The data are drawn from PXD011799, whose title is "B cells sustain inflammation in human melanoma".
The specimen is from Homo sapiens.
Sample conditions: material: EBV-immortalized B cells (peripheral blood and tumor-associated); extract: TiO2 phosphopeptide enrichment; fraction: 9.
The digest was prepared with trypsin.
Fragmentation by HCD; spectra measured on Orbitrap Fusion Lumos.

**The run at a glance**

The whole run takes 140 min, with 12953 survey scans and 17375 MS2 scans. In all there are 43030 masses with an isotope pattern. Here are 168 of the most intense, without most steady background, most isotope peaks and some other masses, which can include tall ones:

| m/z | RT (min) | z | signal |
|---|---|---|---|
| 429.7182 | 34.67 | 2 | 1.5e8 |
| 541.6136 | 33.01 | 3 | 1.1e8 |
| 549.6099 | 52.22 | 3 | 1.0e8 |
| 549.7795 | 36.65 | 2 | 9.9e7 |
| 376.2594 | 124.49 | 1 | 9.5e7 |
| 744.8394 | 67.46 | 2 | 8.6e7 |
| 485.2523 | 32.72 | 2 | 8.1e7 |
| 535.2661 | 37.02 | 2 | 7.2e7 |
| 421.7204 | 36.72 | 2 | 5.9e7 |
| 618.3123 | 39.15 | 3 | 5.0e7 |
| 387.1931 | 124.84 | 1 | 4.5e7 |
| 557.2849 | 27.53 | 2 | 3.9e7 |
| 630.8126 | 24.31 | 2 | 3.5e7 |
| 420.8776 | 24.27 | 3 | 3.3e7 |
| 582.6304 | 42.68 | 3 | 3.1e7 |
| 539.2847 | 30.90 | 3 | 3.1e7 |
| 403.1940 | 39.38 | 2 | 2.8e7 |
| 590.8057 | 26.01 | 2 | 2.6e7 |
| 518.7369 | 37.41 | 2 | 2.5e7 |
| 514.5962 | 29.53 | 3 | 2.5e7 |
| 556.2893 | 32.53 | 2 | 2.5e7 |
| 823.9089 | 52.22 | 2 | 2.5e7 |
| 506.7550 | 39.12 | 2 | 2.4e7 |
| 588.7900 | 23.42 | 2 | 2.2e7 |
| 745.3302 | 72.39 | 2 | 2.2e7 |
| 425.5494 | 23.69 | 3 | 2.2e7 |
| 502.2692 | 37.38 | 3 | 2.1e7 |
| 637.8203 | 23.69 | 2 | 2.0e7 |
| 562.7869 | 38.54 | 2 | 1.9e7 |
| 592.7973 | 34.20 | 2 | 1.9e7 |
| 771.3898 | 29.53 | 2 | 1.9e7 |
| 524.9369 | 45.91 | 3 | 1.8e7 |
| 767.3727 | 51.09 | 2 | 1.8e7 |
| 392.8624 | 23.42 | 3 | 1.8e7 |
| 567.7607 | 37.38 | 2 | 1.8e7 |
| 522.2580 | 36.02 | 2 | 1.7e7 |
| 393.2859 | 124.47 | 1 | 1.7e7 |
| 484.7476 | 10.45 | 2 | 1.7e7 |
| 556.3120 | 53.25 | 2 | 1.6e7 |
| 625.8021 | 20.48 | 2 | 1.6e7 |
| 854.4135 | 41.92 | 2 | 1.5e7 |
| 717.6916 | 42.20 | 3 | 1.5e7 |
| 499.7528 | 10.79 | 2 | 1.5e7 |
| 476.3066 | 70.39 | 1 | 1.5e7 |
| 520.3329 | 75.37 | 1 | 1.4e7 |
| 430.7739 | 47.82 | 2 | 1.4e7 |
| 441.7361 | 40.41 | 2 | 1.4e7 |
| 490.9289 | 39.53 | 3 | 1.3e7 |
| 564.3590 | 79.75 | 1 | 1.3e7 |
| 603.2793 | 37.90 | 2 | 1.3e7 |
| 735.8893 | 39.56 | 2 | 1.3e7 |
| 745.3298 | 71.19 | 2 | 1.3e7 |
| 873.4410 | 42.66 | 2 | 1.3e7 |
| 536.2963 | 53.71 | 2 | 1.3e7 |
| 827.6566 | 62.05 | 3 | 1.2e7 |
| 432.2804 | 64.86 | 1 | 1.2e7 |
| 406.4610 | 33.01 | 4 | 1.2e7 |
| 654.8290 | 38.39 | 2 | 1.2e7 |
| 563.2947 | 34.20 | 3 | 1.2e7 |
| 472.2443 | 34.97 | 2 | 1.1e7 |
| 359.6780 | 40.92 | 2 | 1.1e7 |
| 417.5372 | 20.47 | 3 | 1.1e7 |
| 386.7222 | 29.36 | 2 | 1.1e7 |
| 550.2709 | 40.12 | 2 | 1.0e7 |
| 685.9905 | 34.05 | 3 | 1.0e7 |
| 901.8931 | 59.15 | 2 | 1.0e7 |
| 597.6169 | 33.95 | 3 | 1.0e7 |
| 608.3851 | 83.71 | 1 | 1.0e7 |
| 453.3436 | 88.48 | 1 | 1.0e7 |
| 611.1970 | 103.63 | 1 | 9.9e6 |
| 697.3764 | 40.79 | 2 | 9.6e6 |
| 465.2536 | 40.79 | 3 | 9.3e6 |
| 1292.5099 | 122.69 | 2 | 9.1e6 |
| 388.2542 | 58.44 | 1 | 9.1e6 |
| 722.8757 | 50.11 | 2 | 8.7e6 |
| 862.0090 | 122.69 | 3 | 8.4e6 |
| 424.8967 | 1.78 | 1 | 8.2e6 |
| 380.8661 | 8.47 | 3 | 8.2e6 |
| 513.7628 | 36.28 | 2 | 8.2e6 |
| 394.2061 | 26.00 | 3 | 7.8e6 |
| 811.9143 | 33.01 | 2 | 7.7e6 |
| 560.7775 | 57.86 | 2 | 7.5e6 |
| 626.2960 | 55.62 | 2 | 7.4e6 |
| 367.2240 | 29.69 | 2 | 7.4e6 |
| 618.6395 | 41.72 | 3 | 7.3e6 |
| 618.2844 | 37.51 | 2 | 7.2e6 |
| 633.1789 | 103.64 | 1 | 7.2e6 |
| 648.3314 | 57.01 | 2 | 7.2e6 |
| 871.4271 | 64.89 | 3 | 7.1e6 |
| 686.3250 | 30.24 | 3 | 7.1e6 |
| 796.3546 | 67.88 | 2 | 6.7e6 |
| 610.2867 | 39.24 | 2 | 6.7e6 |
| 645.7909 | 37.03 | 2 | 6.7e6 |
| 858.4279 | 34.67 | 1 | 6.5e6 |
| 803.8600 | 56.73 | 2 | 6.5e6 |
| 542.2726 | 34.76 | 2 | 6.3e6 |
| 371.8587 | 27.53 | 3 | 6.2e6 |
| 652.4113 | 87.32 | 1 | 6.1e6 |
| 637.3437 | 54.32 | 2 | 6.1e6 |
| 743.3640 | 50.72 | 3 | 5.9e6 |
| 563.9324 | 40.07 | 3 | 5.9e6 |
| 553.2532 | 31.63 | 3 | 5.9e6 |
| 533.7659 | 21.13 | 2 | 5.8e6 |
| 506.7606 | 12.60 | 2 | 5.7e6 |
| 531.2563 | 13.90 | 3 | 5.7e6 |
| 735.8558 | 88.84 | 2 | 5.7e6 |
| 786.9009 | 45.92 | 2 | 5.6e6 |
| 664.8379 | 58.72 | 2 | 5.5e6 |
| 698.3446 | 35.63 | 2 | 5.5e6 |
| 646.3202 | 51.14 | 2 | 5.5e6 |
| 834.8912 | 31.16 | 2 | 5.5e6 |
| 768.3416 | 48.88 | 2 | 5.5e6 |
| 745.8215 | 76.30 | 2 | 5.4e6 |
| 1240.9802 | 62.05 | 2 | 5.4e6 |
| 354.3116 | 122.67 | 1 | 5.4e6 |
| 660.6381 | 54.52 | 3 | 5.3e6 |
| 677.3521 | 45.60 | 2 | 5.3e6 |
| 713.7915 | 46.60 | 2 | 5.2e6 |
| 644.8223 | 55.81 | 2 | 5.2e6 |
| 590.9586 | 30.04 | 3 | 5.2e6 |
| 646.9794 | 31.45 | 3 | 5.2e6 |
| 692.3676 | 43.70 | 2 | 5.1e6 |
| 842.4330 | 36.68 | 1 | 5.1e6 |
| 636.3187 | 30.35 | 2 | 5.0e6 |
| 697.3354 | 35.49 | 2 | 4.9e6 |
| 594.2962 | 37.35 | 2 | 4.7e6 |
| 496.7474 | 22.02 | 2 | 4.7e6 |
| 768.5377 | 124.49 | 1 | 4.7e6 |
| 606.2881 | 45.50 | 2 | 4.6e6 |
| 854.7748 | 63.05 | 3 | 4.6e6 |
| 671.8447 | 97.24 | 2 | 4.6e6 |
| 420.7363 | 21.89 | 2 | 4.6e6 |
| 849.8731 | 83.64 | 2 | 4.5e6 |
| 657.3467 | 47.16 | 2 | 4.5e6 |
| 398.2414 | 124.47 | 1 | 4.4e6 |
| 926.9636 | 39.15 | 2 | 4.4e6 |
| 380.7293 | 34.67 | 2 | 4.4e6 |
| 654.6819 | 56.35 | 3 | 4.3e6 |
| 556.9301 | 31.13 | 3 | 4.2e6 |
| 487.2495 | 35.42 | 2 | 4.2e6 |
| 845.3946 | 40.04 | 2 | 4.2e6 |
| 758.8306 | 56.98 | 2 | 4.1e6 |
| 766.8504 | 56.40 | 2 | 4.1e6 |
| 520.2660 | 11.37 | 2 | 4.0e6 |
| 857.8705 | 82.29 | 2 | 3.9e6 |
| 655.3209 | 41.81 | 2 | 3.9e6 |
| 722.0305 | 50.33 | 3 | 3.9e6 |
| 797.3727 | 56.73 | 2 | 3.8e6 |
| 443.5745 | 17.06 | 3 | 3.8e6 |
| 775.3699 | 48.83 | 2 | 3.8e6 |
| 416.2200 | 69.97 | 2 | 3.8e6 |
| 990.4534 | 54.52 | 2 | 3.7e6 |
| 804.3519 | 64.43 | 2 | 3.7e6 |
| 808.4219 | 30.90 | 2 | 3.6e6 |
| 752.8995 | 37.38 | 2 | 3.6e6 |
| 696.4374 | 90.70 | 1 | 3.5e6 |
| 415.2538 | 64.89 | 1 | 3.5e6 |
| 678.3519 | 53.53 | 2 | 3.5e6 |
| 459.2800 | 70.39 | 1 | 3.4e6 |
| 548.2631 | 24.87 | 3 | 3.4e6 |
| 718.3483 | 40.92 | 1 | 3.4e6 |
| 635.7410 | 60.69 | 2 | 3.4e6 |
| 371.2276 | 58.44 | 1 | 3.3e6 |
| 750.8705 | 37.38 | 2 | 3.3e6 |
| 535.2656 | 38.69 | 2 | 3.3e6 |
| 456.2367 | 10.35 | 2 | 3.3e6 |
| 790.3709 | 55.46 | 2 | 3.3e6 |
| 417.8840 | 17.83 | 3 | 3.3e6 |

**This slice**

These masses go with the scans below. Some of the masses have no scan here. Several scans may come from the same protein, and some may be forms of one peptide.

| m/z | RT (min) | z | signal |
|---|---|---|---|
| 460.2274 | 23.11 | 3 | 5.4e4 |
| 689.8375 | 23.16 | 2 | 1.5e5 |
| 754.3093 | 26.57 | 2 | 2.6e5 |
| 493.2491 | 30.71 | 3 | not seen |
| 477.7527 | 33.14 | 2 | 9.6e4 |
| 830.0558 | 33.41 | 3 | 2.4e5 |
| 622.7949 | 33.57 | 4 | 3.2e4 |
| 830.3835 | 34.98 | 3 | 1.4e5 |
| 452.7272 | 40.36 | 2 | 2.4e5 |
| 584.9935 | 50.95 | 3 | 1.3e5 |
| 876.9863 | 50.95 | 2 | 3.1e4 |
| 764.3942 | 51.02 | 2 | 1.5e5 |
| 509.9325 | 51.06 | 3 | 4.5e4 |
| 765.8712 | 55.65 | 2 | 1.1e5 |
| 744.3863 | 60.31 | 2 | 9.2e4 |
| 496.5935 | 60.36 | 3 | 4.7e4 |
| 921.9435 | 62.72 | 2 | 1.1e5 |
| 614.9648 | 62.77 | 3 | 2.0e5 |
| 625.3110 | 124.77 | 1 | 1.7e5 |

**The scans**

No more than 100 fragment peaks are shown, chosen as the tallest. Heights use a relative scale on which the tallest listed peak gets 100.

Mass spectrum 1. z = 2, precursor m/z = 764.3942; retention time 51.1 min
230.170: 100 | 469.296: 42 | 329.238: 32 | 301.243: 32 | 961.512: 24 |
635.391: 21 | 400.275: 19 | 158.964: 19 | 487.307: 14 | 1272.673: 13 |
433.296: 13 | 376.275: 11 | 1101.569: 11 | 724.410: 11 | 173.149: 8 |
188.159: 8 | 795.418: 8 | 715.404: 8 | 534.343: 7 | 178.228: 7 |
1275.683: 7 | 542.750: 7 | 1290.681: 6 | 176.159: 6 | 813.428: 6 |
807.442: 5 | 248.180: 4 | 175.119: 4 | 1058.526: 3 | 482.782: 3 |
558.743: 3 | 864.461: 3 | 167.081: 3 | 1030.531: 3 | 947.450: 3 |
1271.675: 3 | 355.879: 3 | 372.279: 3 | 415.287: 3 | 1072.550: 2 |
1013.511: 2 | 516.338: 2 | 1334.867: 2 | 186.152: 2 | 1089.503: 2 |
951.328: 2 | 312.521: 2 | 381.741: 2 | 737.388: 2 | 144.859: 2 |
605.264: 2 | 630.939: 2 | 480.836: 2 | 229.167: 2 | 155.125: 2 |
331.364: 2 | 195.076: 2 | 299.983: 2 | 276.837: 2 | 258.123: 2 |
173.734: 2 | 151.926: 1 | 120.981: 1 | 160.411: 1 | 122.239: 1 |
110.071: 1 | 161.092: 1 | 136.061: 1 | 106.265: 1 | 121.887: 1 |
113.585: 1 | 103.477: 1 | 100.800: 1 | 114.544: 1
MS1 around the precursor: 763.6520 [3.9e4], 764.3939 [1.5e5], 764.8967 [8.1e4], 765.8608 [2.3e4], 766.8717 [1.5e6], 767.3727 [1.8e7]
Annotation:
- y1, 376.275
- y2, 433.296
- y3, 534.343
- y4, 635.391
- y6, 807.442
- y7, 864.461
- y8, 961.512
- b1, 329.238
- b2, 400.275
- y2-H2O, 415.287
- y3-H2O, 516.338
- y9-H3PO4, 1030.531
- y10-H3PO4, 1101.569
- b3-H3PO4, 469.296
- b7-H3PO4, 795.418
- a1, 301.243
- a2, 372.279
- p-H3PO4 2+, 715.404
- tag ion, 230.170
Possible peptides: {"[TMT6plex]-VAS[Phospho]PGGDTTGK[TMT6plex]": "almost certain"}

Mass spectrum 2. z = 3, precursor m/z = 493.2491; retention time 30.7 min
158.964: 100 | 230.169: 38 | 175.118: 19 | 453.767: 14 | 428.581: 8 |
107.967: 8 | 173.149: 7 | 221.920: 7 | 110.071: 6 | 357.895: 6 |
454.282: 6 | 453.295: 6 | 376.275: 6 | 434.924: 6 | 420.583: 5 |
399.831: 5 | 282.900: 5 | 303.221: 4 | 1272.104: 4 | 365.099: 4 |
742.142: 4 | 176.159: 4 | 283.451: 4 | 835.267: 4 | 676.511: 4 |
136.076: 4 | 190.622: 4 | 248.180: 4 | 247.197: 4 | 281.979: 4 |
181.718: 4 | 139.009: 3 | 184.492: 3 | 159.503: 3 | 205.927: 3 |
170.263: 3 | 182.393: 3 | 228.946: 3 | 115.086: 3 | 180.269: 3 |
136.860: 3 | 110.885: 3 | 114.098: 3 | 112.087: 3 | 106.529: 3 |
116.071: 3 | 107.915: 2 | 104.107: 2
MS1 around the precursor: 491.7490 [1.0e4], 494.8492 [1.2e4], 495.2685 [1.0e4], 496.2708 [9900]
Annotation: no assignments
Possible peptides: no confident match

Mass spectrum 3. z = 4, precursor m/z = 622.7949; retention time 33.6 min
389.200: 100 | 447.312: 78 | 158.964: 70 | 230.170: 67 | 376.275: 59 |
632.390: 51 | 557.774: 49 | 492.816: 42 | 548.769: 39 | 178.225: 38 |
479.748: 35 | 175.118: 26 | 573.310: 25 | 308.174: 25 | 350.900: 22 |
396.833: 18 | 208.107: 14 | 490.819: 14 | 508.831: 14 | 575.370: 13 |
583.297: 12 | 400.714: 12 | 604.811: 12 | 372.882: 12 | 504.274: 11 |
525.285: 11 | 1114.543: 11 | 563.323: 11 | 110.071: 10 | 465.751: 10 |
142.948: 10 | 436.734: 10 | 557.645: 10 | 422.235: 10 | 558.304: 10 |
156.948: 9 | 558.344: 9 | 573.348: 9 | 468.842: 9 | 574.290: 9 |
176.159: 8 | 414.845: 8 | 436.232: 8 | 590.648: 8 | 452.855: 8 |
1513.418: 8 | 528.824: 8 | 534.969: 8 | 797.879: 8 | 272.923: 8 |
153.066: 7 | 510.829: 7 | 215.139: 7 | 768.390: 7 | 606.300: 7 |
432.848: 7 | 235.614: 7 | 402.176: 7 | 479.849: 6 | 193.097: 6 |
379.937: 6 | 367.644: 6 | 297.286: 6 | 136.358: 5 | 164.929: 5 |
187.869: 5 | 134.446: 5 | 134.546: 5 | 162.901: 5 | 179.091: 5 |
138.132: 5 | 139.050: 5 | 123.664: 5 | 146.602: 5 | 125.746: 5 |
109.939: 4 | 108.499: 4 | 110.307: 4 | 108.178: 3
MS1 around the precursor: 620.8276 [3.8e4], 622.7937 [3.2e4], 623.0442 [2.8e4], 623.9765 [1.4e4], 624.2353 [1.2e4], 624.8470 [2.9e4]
Annotation:
- y1, 376.275
- y2, 447.312
- y3, 575.370
- y4, 632.390
- b3 2+, 308.174
- b5 2+, 400.714
- b6 2+, 436.232
- b7 2+, 479.748
- y3-NH3, 558.344
- b9-H3PO4, 1114.543
- b9-H3PO4 2+, 557.774
- b10-H3PO4 2+, 606.300
- tag ion, 230.170
Possible peptides: {"[TMT6plex]-RNDGQASSS[Phospho]PPSESM[Oxidation]GQAK[TMT6plex]": "more likely than not", "[TMT6plex]-RNDGQASS[Phospho]SPPSESM[Oxidation]GQAK[TMT6plex]": "less likely"}

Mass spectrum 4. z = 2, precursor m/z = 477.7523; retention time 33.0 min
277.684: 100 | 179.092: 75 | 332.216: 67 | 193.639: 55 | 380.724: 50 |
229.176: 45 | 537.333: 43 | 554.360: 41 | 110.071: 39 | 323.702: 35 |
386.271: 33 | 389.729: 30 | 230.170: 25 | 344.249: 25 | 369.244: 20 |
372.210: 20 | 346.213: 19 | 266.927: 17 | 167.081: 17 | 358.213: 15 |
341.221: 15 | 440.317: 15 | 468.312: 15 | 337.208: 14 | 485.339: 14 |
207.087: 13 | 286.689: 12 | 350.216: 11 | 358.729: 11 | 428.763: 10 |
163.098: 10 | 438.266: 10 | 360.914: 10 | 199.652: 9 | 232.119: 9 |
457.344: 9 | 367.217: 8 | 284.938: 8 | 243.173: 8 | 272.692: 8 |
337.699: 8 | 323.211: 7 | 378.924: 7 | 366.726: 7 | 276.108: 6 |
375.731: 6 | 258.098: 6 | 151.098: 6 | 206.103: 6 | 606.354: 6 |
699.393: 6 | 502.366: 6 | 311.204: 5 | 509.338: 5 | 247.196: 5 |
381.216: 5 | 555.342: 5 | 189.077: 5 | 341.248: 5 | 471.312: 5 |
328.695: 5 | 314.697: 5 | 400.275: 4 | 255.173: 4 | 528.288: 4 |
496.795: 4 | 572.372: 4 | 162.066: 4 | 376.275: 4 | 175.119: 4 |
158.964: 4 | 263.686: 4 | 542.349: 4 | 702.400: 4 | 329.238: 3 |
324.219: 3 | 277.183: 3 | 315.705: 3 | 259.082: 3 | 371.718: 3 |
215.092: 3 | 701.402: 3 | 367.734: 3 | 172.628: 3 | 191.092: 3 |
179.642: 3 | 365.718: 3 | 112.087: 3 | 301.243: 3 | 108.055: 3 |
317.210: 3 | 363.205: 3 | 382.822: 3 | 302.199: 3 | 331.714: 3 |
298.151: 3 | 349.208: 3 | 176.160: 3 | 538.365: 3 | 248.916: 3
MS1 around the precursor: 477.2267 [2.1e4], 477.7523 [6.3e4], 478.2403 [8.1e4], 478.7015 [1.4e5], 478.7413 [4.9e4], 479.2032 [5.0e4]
Annotation:
- y1, 175.119
- b1, 329.238
- b2, 400.275
- b3, 471.312
- b4, 542.349
- y6-H3PO4, 528.288
- a1, 301.243
- p-H3PO4 2+, 428.763
- immonium R-NH3, 112.087
- tag ion, 230.170
Possible peptides: {"[TMT6plex]-VAAAAS[Phospho]R": "highly likely"}

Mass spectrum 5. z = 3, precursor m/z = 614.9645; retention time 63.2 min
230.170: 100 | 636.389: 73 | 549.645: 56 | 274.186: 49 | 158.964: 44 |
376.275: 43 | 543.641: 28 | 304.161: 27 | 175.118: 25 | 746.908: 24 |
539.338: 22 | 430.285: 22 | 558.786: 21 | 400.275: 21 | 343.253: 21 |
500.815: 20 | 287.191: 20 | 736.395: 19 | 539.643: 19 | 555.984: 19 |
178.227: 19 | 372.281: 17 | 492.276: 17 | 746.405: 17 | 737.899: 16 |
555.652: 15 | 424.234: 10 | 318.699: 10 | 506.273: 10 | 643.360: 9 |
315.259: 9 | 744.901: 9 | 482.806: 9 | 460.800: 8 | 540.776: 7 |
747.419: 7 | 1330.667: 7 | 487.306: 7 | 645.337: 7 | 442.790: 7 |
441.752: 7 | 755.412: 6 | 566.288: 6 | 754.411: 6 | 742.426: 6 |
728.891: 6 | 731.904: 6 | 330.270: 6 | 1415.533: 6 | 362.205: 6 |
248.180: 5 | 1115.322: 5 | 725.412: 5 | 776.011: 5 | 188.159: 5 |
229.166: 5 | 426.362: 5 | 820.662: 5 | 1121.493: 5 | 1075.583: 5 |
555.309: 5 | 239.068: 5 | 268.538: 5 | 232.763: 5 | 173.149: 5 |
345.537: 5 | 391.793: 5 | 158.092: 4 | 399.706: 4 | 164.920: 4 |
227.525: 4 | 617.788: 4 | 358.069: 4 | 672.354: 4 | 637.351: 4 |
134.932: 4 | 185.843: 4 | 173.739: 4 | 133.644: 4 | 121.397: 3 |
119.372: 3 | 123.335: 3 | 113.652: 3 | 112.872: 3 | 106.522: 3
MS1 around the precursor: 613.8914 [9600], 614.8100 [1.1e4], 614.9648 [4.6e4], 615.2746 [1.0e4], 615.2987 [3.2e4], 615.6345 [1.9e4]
Annotation:
- y1, 376.275
- y2, 539.338
- y3, 636.389
- y3 2+, 318.699
- b1, 343.253
- b2, 430.285
- y4-H2O, 747.419
- a1, 315.259
- tag ion, 230.170
Possible peptides: {"[TMT6plex]-LSS[Phospho]S[Phospho]ASREPYK[TMT6plex]": "about even", "[TMT6plex]-LSS[Phospho]SAS[Phospho]REPYK[TMT6plex]": "less likely", "[TMT6plex]-LSSS[Phospho]AS[Phospho]REPYK[TMT6plex]": "less likely"}

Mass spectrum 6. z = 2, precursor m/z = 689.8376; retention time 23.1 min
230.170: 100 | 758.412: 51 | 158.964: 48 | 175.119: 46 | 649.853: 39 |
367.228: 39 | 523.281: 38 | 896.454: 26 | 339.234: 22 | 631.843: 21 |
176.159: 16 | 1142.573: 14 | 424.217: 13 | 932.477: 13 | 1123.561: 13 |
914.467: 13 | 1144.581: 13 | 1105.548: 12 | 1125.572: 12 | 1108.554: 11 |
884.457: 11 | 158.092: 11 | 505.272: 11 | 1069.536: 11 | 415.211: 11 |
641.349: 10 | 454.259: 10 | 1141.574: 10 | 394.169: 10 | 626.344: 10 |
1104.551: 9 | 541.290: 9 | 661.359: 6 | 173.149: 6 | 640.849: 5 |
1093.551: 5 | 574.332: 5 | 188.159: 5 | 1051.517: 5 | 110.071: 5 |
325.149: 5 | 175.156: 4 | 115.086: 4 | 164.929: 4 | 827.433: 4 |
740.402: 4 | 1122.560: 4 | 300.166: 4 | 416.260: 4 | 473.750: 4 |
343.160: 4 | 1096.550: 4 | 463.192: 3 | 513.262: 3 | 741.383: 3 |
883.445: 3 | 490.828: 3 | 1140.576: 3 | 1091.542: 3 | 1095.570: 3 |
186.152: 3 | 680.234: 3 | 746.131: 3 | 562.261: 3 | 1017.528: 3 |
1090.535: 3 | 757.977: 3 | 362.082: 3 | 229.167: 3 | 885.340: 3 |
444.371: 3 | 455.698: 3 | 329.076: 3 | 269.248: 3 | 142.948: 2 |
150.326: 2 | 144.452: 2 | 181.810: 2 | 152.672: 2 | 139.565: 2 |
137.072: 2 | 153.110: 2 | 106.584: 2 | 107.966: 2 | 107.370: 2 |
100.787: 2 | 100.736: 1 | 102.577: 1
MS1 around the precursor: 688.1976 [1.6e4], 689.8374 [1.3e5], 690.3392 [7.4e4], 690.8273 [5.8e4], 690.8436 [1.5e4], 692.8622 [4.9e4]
Annotation:
- y1, 175.119
- y4, 416.260
- y6, 574.332
- y7, 661.359
- y8, 758.412
- b1, 367.228
- b2, 454.259
- y1-NH3, 158.092
- y3-NH3, 300.166
- y8-H2O, 740.402
- y8-NH3, 741.383
- y9-H3PO4, 827.433
- y10-H3PO4, 914.467
- b3-H3PO4, 523.281
- b5-H2O 2+, 394.169
- a1, 339.234
- p-H3PO4 2+, 640.849
- internal PSGT, 343.160
- internal PSGTVA, 513.262
- immonium H, 110.071
- tag ion, 230.170
Possible peptides: {"[TMT6plex]-HSS[Phospho]PSGTVAAR": "almost certain"}

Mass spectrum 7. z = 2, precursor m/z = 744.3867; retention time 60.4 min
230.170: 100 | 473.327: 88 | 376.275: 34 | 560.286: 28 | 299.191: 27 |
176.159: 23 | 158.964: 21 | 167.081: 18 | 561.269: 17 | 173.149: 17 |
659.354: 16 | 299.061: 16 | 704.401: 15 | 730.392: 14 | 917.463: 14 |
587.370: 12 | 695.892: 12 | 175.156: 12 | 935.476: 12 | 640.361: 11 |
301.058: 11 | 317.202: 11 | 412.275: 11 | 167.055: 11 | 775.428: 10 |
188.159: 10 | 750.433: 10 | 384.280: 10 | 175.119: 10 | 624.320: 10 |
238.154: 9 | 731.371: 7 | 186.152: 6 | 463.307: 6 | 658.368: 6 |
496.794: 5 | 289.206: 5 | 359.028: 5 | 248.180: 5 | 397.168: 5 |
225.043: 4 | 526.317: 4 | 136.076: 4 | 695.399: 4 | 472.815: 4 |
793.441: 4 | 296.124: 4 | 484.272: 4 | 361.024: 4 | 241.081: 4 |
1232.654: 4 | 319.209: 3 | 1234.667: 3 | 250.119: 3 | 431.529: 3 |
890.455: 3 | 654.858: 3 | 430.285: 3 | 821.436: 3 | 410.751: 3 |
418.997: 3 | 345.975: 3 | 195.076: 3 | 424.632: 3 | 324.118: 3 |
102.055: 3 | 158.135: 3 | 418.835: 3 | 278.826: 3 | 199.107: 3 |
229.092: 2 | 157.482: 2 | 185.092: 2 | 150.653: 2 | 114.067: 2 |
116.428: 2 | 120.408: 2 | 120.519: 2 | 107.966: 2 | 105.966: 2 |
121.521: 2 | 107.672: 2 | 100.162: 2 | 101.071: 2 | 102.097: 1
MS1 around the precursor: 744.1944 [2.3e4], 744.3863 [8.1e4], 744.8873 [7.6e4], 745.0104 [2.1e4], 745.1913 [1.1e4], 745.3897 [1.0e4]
Annotation:
- y1, 376.275
- y2, 473.327
- y3, 587.370
- y4, 750.433
- b1, 397.168
- b2-H3PO4, 412.275
- b3-H3PO4, 526.317
- b4-H3PO4, 640.361
- b6-H3PO4, 917.463
- p-H3PO4 2+, 695.399
- immonium Y, 136.076
- tag ion, 230.170
Possible peptides: {"[TMT6plex]-S[Phospho]INNYNPK[TMT6plex]": "almost certain"}

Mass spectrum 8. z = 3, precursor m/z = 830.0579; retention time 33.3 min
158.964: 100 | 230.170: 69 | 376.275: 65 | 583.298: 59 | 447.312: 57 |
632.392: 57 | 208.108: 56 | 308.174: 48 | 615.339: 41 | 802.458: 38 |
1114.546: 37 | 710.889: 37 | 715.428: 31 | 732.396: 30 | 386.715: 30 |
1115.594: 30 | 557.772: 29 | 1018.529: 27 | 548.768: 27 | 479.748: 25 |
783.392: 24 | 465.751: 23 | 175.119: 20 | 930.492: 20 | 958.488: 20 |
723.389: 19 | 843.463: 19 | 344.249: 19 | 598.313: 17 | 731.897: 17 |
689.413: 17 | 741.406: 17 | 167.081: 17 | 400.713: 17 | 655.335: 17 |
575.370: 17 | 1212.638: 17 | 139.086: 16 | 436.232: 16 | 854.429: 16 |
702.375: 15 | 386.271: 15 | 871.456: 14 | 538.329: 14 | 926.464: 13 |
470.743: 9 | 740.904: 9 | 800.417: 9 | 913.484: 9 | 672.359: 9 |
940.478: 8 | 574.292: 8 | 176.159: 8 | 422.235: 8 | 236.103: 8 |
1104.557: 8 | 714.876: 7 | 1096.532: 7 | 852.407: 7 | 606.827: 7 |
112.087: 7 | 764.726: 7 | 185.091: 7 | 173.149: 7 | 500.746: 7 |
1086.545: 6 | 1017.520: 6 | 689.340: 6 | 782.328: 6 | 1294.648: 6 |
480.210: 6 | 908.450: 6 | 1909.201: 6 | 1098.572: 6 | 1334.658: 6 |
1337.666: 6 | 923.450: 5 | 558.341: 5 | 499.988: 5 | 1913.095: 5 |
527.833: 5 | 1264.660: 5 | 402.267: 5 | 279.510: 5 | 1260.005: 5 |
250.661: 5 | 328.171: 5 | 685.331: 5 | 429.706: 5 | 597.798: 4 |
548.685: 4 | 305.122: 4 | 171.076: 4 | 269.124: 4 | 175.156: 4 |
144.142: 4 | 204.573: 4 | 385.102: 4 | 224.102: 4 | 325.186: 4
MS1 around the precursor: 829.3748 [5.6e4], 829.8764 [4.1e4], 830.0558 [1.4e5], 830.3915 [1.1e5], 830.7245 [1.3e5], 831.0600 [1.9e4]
Annotation:
- y1, 376.275
- y2, 447.312
- y3, 575.370
- y4, 632.392
- b1, 386.271
- b2 2+, 250.661
- b3, 615.339
- b3 2+, 308.174
- b4, 672.359
- b5, 800.417
- b5 2+, 400.713
- b6, 871.456
- b6 2+, 436.232
- b7, 958.488
- b7 2+, 479.748
- y3-NH3, 558.341
- y5-CH4SO, 715.428
- y6-CH4SO, 802.458
- y8-CH4SO, 1018.529
- y9-CH4SO, 1115.594
- y10-CH4SO, 1212.638
- b3-NH3, 598.313
- b4-NH3, 655.335
- b4-NH3 2+, 328.171
- b5-NH3, 783.392
- b6-NH3, 854.429
- b7-H2O, 940.478
- b7-H2O 2+, 470.743
- b9-H3PO4, 1114.546
- b9-H3PO4 2+, 557.772
- a6, 843.463
- a7, 930.492
- immonium R-NH3, 112.087
- tag ion, 230.170
Possible peptides: {"[TMT6plex]-RNDGQASSS[Phospho]PPSESM[Oxidation]GQAK[TMT6plex]": "highly likely", "[TMT6plex]-RNDGQASS[Phospho]SPPSESM[Oxidation]GQAK[TMT6plex]": "less likely"}

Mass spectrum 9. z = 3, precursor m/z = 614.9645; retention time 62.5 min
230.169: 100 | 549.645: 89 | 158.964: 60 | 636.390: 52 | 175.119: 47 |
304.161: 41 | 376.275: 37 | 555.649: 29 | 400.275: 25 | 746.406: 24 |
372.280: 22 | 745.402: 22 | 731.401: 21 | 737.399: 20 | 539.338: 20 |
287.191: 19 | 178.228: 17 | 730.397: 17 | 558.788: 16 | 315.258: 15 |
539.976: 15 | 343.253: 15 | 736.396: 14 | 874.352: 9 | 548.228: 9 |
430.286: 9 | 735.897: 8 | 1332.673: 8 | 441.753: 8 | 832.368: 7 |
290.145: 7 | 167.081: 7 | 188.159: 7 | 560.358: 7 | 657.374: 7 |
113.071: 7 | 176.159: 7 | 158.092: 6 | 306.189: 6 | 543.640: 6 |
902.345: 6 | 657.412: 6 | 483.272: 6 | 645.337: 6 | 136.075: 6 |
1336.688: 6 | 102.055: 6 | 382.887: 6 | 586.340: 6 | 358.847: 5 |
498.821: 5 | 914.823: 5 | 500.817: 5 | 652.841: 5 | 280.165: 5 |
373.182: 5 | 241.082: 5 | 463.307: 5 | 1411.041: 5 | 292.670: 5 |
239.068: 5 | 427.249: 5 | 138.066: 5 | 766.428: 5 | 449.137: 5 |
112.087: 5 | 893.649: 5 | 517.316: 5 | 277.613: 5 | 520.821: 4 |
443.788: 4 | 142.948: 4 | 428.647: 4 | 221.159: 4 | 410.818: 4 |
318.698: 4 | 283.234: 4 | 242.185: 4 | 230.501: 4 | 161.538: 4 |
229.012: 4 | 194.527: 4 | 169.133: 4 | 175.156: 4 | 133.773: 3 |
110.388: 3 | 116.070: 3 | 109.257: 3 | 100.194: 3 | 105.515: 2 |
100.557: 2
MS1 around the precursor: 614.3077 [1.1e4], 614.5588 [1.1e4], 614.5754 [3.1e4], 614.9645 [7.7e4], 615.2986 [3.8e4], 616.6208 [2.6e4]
Annotation:
- y1, 376.275
- y2, 539.338
- y3, 636.390
- y3 2+, 318.698
- b1, 343.253
- b2, 430.286
- b3, 517.316
- b4-H3PO4, 586.340
- b5-H3PO4, 657.374
- a1, 315.258
- immonium E, 102.055
- immonium R-NH3, 112.087
- immonium Y, 136.075
- tag ion, 230.169
Possible peptides: {"[TMT6plex]-LSSS[Phospho]AS[Phospho]REPYK[TMT6plex]": "highly likely", "[TMT6plex]-LSS[Phospho]SAS[Phospho]REPYK[TMT6plex]": "less likely"}

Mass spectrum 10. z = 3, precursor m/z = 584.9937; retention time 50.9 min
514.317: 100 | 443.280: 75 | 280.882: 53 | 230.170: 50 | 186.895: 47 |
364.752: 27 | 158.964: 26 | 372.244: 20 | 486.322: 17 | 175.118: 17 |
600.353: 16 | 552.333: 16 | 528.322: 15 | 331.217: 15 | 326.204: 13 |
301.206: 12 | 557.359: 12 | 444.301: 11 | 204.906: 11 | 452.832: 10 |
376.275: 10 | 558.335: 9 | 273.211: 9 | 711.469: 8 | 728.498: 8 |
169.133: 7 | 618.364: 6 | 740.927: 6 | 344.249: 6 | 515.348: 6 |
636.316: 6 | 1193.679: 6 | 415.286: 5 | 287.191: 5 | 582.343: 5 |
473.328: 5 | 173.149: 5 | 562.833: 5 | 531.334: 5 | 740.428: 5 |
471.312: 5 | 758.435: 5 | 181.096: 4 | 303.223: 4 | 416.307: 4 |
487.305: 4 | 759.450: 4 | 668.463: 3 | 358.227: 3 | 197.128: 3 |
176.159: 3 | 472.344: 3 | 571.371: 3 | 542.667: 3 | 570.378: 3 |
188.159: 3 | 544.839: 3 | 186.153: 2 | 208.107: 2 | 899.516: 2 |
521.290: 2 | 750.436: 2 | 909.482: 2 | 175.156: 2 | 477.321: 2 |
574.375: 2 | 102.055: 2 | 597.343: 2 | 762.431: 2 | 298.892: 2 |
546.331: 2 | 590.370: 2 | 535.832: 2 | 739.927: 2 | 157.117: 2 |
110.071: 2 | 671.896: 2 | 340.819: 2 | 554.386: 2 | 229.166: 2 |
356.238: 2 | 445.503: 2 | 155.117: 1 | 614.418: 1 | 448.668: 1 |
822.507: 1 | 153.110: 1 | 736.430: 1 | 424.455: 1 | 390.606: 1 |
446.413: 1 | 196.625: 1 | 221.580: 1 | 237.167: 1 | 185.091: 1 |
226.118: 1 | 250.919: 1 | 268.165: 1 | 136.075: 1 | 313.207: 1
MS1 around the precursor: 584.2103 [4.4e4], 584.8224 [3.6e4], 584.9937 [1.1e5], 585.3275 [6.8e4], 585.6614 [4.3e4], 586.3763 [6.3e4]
Annotation:
- y1, 175.118
- y4, 728.498
- y4 2+, 364.752
- y7 2+, 528.322
- b1, 331.217
- b2, 444.301
- b3, 531.334
- y2-NH3, 515.348
- y3-NH3, 614.418
- y4-NH3, 711.469
- y4-NH3 2+, 356.238
- y8-H3PO4 2+, 562.833
- b4-H3PO4, 600.353
- a1, 303.223
- a2, 416.307
- p-H3PO4 3+, 552.333
- immonium E, 102.055
- tag ion, 230.170
Possible peptides: {"[TMT6plex]-TLSS[Phospho]PTEPVK[TMT6plex]R": "highly likely", "[TMT6plex]-TLSSPT[Phospho]EPVK[TMT6plex]R": "less likely"}

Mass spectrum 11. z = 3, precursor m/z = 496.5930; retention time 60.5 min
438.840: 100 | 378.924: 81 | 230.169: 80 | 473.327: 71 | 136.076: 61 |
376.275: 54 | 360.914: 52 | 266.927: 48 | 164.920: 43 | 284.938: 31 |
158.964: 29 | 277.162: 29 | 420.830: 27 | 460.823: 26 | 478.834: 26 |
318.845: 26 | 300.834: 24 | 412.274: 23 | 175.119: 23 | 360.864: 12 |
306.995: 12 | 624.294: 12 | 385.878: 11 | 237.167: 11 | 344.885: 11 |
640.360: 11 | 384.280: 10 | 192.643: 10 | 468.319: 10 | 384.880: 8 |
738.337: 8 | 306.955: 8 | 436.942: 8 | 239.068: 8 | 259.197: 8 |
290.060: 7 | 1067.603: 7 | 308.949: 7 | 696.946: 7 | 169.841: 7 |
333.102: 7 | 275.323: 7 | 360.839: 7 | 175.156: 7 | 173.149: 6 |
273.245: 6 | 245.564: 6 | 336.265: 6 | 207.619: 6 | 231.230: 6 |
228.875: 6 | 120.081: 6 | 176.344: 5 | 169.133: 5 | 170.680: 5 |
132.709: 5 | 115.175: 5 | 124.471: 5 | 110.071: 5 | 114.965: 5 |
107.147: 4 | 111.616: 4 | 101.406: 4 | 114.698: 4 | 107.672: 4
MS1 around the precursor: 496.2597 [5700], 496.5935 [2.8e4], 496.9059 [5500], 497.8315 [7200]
Annotation:
- y1, 376.275
- y2, 473.327
- y2 2+, 237.167
- b3, 624.294
- b4, 738.337
- b2-H3PO4, 412.274
- b4-H3PO4, 640.360
- immonium Y, 136.076
- tag ion, 230.169
Possible peptides: {"[TMT6plex]-S[Phospho]INNYNPK[TMT6plex]": "almost certain"}

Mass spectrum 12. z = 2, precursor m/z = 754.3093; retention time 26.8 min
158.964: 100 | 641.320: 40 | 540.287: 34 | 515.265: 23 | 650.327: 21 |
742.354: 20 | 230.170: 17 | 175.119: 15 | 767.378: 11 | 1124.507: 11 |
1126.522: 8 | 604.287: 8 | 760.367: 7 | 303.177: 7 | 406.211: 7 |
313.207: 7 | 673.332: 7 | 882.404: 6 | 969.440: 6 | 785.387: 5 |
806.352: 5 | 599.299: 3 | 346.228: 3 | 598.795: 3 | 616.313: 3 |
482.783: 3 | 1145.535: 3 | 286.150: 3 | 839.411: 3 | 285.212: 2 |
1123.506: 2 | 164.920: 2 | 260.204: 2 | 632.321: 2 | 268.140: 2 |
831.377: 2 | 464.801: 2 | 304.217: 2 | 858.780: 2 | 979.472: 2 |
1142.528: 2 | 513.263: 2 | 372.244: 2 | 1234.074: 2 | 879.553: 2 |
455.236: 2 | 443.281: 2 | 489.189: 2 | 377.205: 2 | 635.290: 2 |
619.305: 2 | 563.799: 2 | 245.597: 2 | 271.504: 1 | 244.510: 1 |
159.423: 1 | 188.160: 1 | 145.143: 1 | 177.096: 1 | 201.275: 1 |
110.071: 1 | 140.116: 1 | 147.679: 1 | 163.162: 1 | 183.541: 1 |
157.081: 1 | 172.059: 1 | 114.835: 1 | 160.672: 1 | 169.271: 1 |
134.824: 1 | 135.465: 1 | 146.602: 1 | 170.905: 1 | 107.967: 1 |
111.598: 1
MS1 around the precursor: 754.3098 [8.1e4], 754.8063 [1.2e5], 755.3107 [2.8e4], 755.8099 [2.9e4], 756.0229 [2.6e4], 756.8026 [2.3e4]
Annotation:
- y1, 175.119
- y2, 303.177
- y5, 604.287
- b1, 377.205
- y2-NH3, 286.150
- y5-CH4SO, 540.287
- y8-H3PO4, 831.377
- b3-CH4SO, 515.265
- b4-CH4SO, 616.313
- b5-CH4SO, 673.332
- b6-H3PO4, 806.352
- tag ion, 230.170
Possible peptides: {"[TMT6plex]-M[Oxidation]SDTGS[Phospho]PGM[Oxidation]QR": "more likely than not", "[TMT6plex]-M[Oxidation]SDT[Phospho]GSPGM[Oxidation]QR": "less likely", "[TMT6plex]-M[Oxidation]S[Phospho]DTGSPGM[Oxidation]QR": "less likely"}

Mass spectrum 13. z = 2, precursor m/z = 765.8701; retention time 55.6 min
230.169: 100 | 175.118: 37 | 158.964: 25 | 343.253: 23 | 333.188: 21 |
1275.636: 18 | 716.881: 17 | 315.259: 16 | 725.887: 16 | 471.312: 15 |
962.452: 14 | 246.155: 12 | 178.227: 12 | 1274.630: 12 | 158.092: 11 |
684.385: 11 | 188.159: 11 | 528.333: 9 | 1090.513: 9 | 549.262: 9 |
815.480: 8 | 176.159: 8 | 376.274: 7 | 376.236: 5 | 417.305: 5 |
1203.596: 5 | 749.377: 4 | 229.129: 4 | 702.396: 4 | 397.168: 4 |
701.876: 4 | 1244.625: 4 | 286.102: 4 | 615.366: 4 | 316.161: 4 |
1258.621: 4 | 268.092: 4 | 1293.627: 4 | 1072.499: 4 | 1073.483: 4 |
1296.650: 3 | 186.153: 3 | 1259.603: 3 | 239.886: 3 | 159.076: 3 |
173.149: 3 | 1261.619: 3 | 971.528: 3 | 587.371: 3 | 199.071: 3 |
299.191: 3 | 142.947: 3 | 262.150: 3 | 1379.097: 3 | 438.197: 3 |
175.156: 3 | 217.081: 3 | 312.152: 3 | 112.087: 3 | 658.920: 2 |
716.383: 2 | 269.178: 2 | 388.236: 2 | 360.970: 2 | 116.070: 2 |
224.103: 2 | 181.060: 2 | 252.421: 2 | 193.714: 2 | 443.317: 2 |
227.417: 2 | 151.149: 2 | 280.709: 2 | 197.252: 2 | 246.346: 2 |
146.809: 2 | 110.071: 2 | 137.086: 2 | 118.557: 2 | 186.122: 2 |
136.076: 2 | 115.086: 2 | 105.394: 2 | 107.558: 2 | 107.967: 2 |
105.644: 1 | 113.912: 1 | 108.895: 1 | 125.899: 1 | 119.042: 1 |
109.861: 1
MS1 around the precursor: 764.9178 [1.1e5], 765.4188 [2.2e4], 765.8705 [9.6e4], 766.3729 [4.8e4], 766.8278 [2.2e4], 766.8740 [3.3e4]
Annotation:
- y1, 175.118
- y2, 246.155
- y3, 333.188
- y5, 549.262
- b1, 343.253
- b2, 471.312
- b3, 528.333
- b4, 615.366
- b5, 702.396
- b6, 815.480
- y1-NH3, 158.092
- y2-NH3, 229.129
- y3-NH3, 316.161
- y10-H3PO4, 962.452
- y11-H3PO4, 1090.513
- b5-H2O, 684.385
- b8-H3PO4, 971.528
- a1, 315.259
- a2, 443.317
- a4, 587.371
- p-H3PO4 2+, 716.881
- immonium R-NH3, 112.087
- tag ion, 230.169
Possible peptides: {"[TMT6plex]-LQGSSLS[Phospho]SESAR": "highly likely", "[TMT6plex]-LQGSS[Phospho]LSSESAR": "less likely"}

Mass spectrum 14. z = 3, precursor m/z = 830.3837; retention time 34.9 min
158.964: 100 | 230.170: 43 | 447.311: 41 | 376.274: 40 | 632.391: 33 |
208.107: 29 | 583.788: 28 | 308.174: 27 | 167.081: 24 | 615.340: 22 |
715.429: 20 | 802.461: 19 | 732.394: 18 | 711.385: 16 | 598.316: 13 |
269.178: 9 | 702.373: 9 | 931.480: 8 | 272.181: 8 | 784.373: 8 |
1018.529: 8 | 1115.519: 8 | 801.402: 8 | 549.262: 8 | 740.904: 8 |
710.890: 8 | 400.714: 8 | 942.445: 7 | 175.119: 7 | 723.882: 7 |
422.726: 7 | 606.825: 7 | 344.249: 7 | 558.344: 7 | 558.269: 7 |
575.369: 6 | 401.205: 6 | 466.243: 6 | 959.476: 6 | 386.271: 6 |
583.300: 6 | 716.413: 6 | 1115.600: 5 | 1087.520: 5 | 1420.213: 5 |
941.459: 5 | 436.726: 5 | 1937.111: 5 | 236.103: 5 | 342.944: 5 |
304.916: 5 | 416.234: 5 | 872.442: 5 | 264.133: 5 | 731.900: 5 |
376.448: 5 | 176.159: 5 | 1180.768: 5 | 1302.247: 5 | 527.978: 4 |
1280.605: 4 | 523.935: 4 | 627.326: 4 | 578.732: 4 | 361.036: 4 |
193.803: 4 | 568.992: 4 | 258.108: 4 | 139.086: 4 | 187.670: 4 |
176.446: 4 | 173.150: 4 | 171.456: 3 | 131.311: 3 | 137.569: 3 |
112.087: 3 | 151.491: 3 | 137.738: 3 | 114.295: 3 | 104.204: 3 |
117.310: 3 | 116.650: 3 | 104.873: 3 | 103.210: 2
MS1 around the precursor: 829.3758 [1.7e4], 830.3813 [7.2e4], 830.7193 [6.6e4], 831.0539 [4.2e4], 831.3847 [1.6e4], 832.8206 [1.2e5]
Compared with scan 8, this peptide measures about 0.98 Da heavier. Recurring here: scan 8's b1, b3, b3 2+, y1, y2, y3 and y4. Moved by the same mass, divided by the ion's charge: that scan's b5 to 801.402, b5 2+ to 401.205, b6 to 872.442, b6 2+ to 436.726.
Annotation:
- y1, 376.274
- y2, 447.311
- y3, 575.369
- y4, 632.391
- b1, 386.271
- b3, 615.340
- b3 2+, 308.174
- b5, 801.402
- b5 2+, 401.205
- b6, 872.442
- b6 2+, 436.726
- y3-NH3, 558.344
- y5-CH4SO, 715.429
- y6-CH4SO, 802.461
- y8-CH4SO, 1018.529
- b3-NH3, 598.316
- b5-NH3, 784.373
- b7-H3PO4, 941.459
- b9-H3PO4, 1115.519
- b9-H3PO4 2+, 558.269
- internal GQ[Deamidated]A, 258.108
- immonium R-NH3, 112.087
- tag ion, 230.170
Possible peptides: {"[TMT6plex]-RNDGQ[Deamidated]AS[Phospho]SSPPSESM[Oxidation]GQAK[TMT6plex]": "highly likely"}

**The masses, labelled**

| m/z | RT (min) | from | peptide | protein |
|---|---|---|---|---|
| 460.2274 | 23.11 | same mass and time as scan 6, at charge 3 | [TMT6plex]-HSS[Phospho]PSGTVAAR | APC |
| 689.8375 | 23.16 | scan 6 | [TMT6plex]-HSS[Phospho]PSGTVAAR | APC |
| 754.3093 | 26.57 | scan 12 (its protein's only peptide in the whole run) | [TMT6plex]-M[Oxidation]SDTGS[Phospho]PGM[Oxidation]QR (site uncertain) | KIF1B (rests on one peptide) |
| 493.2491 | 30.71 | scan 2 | unknown | - |
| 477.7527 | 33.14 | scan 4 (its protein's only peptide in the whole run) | [TMT6plex]-VAAAAS[Phospho]R | ATL3 (rests on one peptide) |
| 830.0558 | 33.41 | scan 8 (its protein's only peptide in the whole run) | [TMT6plex]-RNDGQASSS[Phospho]PPSESM[Oxidation]GQAK[TMT6plex] (site uncertain) | SLX4IP (rests on one peptide) |
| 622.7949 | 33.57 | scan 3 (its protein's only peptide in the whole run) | [TMT6plex]-RNDGQASSS[Phospho]PPSESM[Oxidation]GQAK[TMT6plex] (site uncertain) | SLX4IP (rests on one peptide) |
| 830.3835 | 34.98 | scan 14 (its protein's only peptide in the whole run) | [TMT6plex]-RNDGQ[Deamidated]AS[Phospho]SSPPSESM[Oxidation]GQAK[TMT6plex] | SLX4IP (rests on one peptide) |
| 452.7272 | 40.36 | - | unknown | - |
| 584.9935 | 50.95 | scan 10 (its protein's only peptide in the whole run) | [TMT6plex]-TLSS[Phospho]PTEPVK[TMT6plex]R (site uncertain) | PSMB10 (rests on one peptide) |
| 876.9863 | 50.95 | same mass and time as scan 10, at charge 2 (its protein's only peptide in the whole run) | [TMT6plex]-TLSS[Phospho]PTEPVK[TMT6plex]R (site uncertain) | PSMB10 (rests on one peptide) |
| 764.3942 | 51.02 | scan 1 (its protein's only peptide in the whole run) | [TMT6plex]-VAS[Phospho]PGGDTTGK[TMT6plex] | ZSWIM3 (rests on one peptide) |
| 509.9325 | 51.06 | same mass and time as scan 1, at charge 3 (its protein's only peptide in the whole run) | [TMT6plex]-VAS[Phospho]PGGDTTGK[TMT6plex] | ZSWIM3 (rests on one peptide) |
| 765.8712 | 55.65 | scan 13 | [TMT6plex]-LQGSSLS[Phospho]SESAR (site uncertain) | APC |
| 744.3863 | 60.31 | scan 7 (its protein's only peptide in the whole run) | [TMT6plex]-S[Phospho]INNYNPK[TMT6plex] | YTHDF2 (rests on one peptide) |
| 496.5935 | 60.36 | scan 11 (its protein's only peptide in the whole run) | [TMT6plex]-S[Phospho]INNYNPK[TMT6plex] | YTHDF2 (rests on one peptide) |
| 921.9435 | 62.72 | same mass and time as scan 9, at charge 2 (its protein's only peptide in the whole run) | [TMT6plex]-LSSS[Phospho]AS[Phospho]REPYK[TMT6plex] (site uncertain) | YTHDC1 (rests on one peptide) |
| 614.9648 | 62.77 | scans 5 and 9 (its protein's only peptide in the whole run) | [TMT6plex]-LSSS[Phospho]AS[Phospho]REPYK[TMT6plex] (site uncertain) | YTHDC1 (rests on one peptide) |
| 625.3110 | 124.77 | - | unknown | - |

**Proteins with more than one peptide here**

- Scans 6 and 13: 2 peptides of Adenomatous polyposis coli protein (APC, P25054). These scans cover residues 1337-1348 and 2770-2780 of its 2843 residues.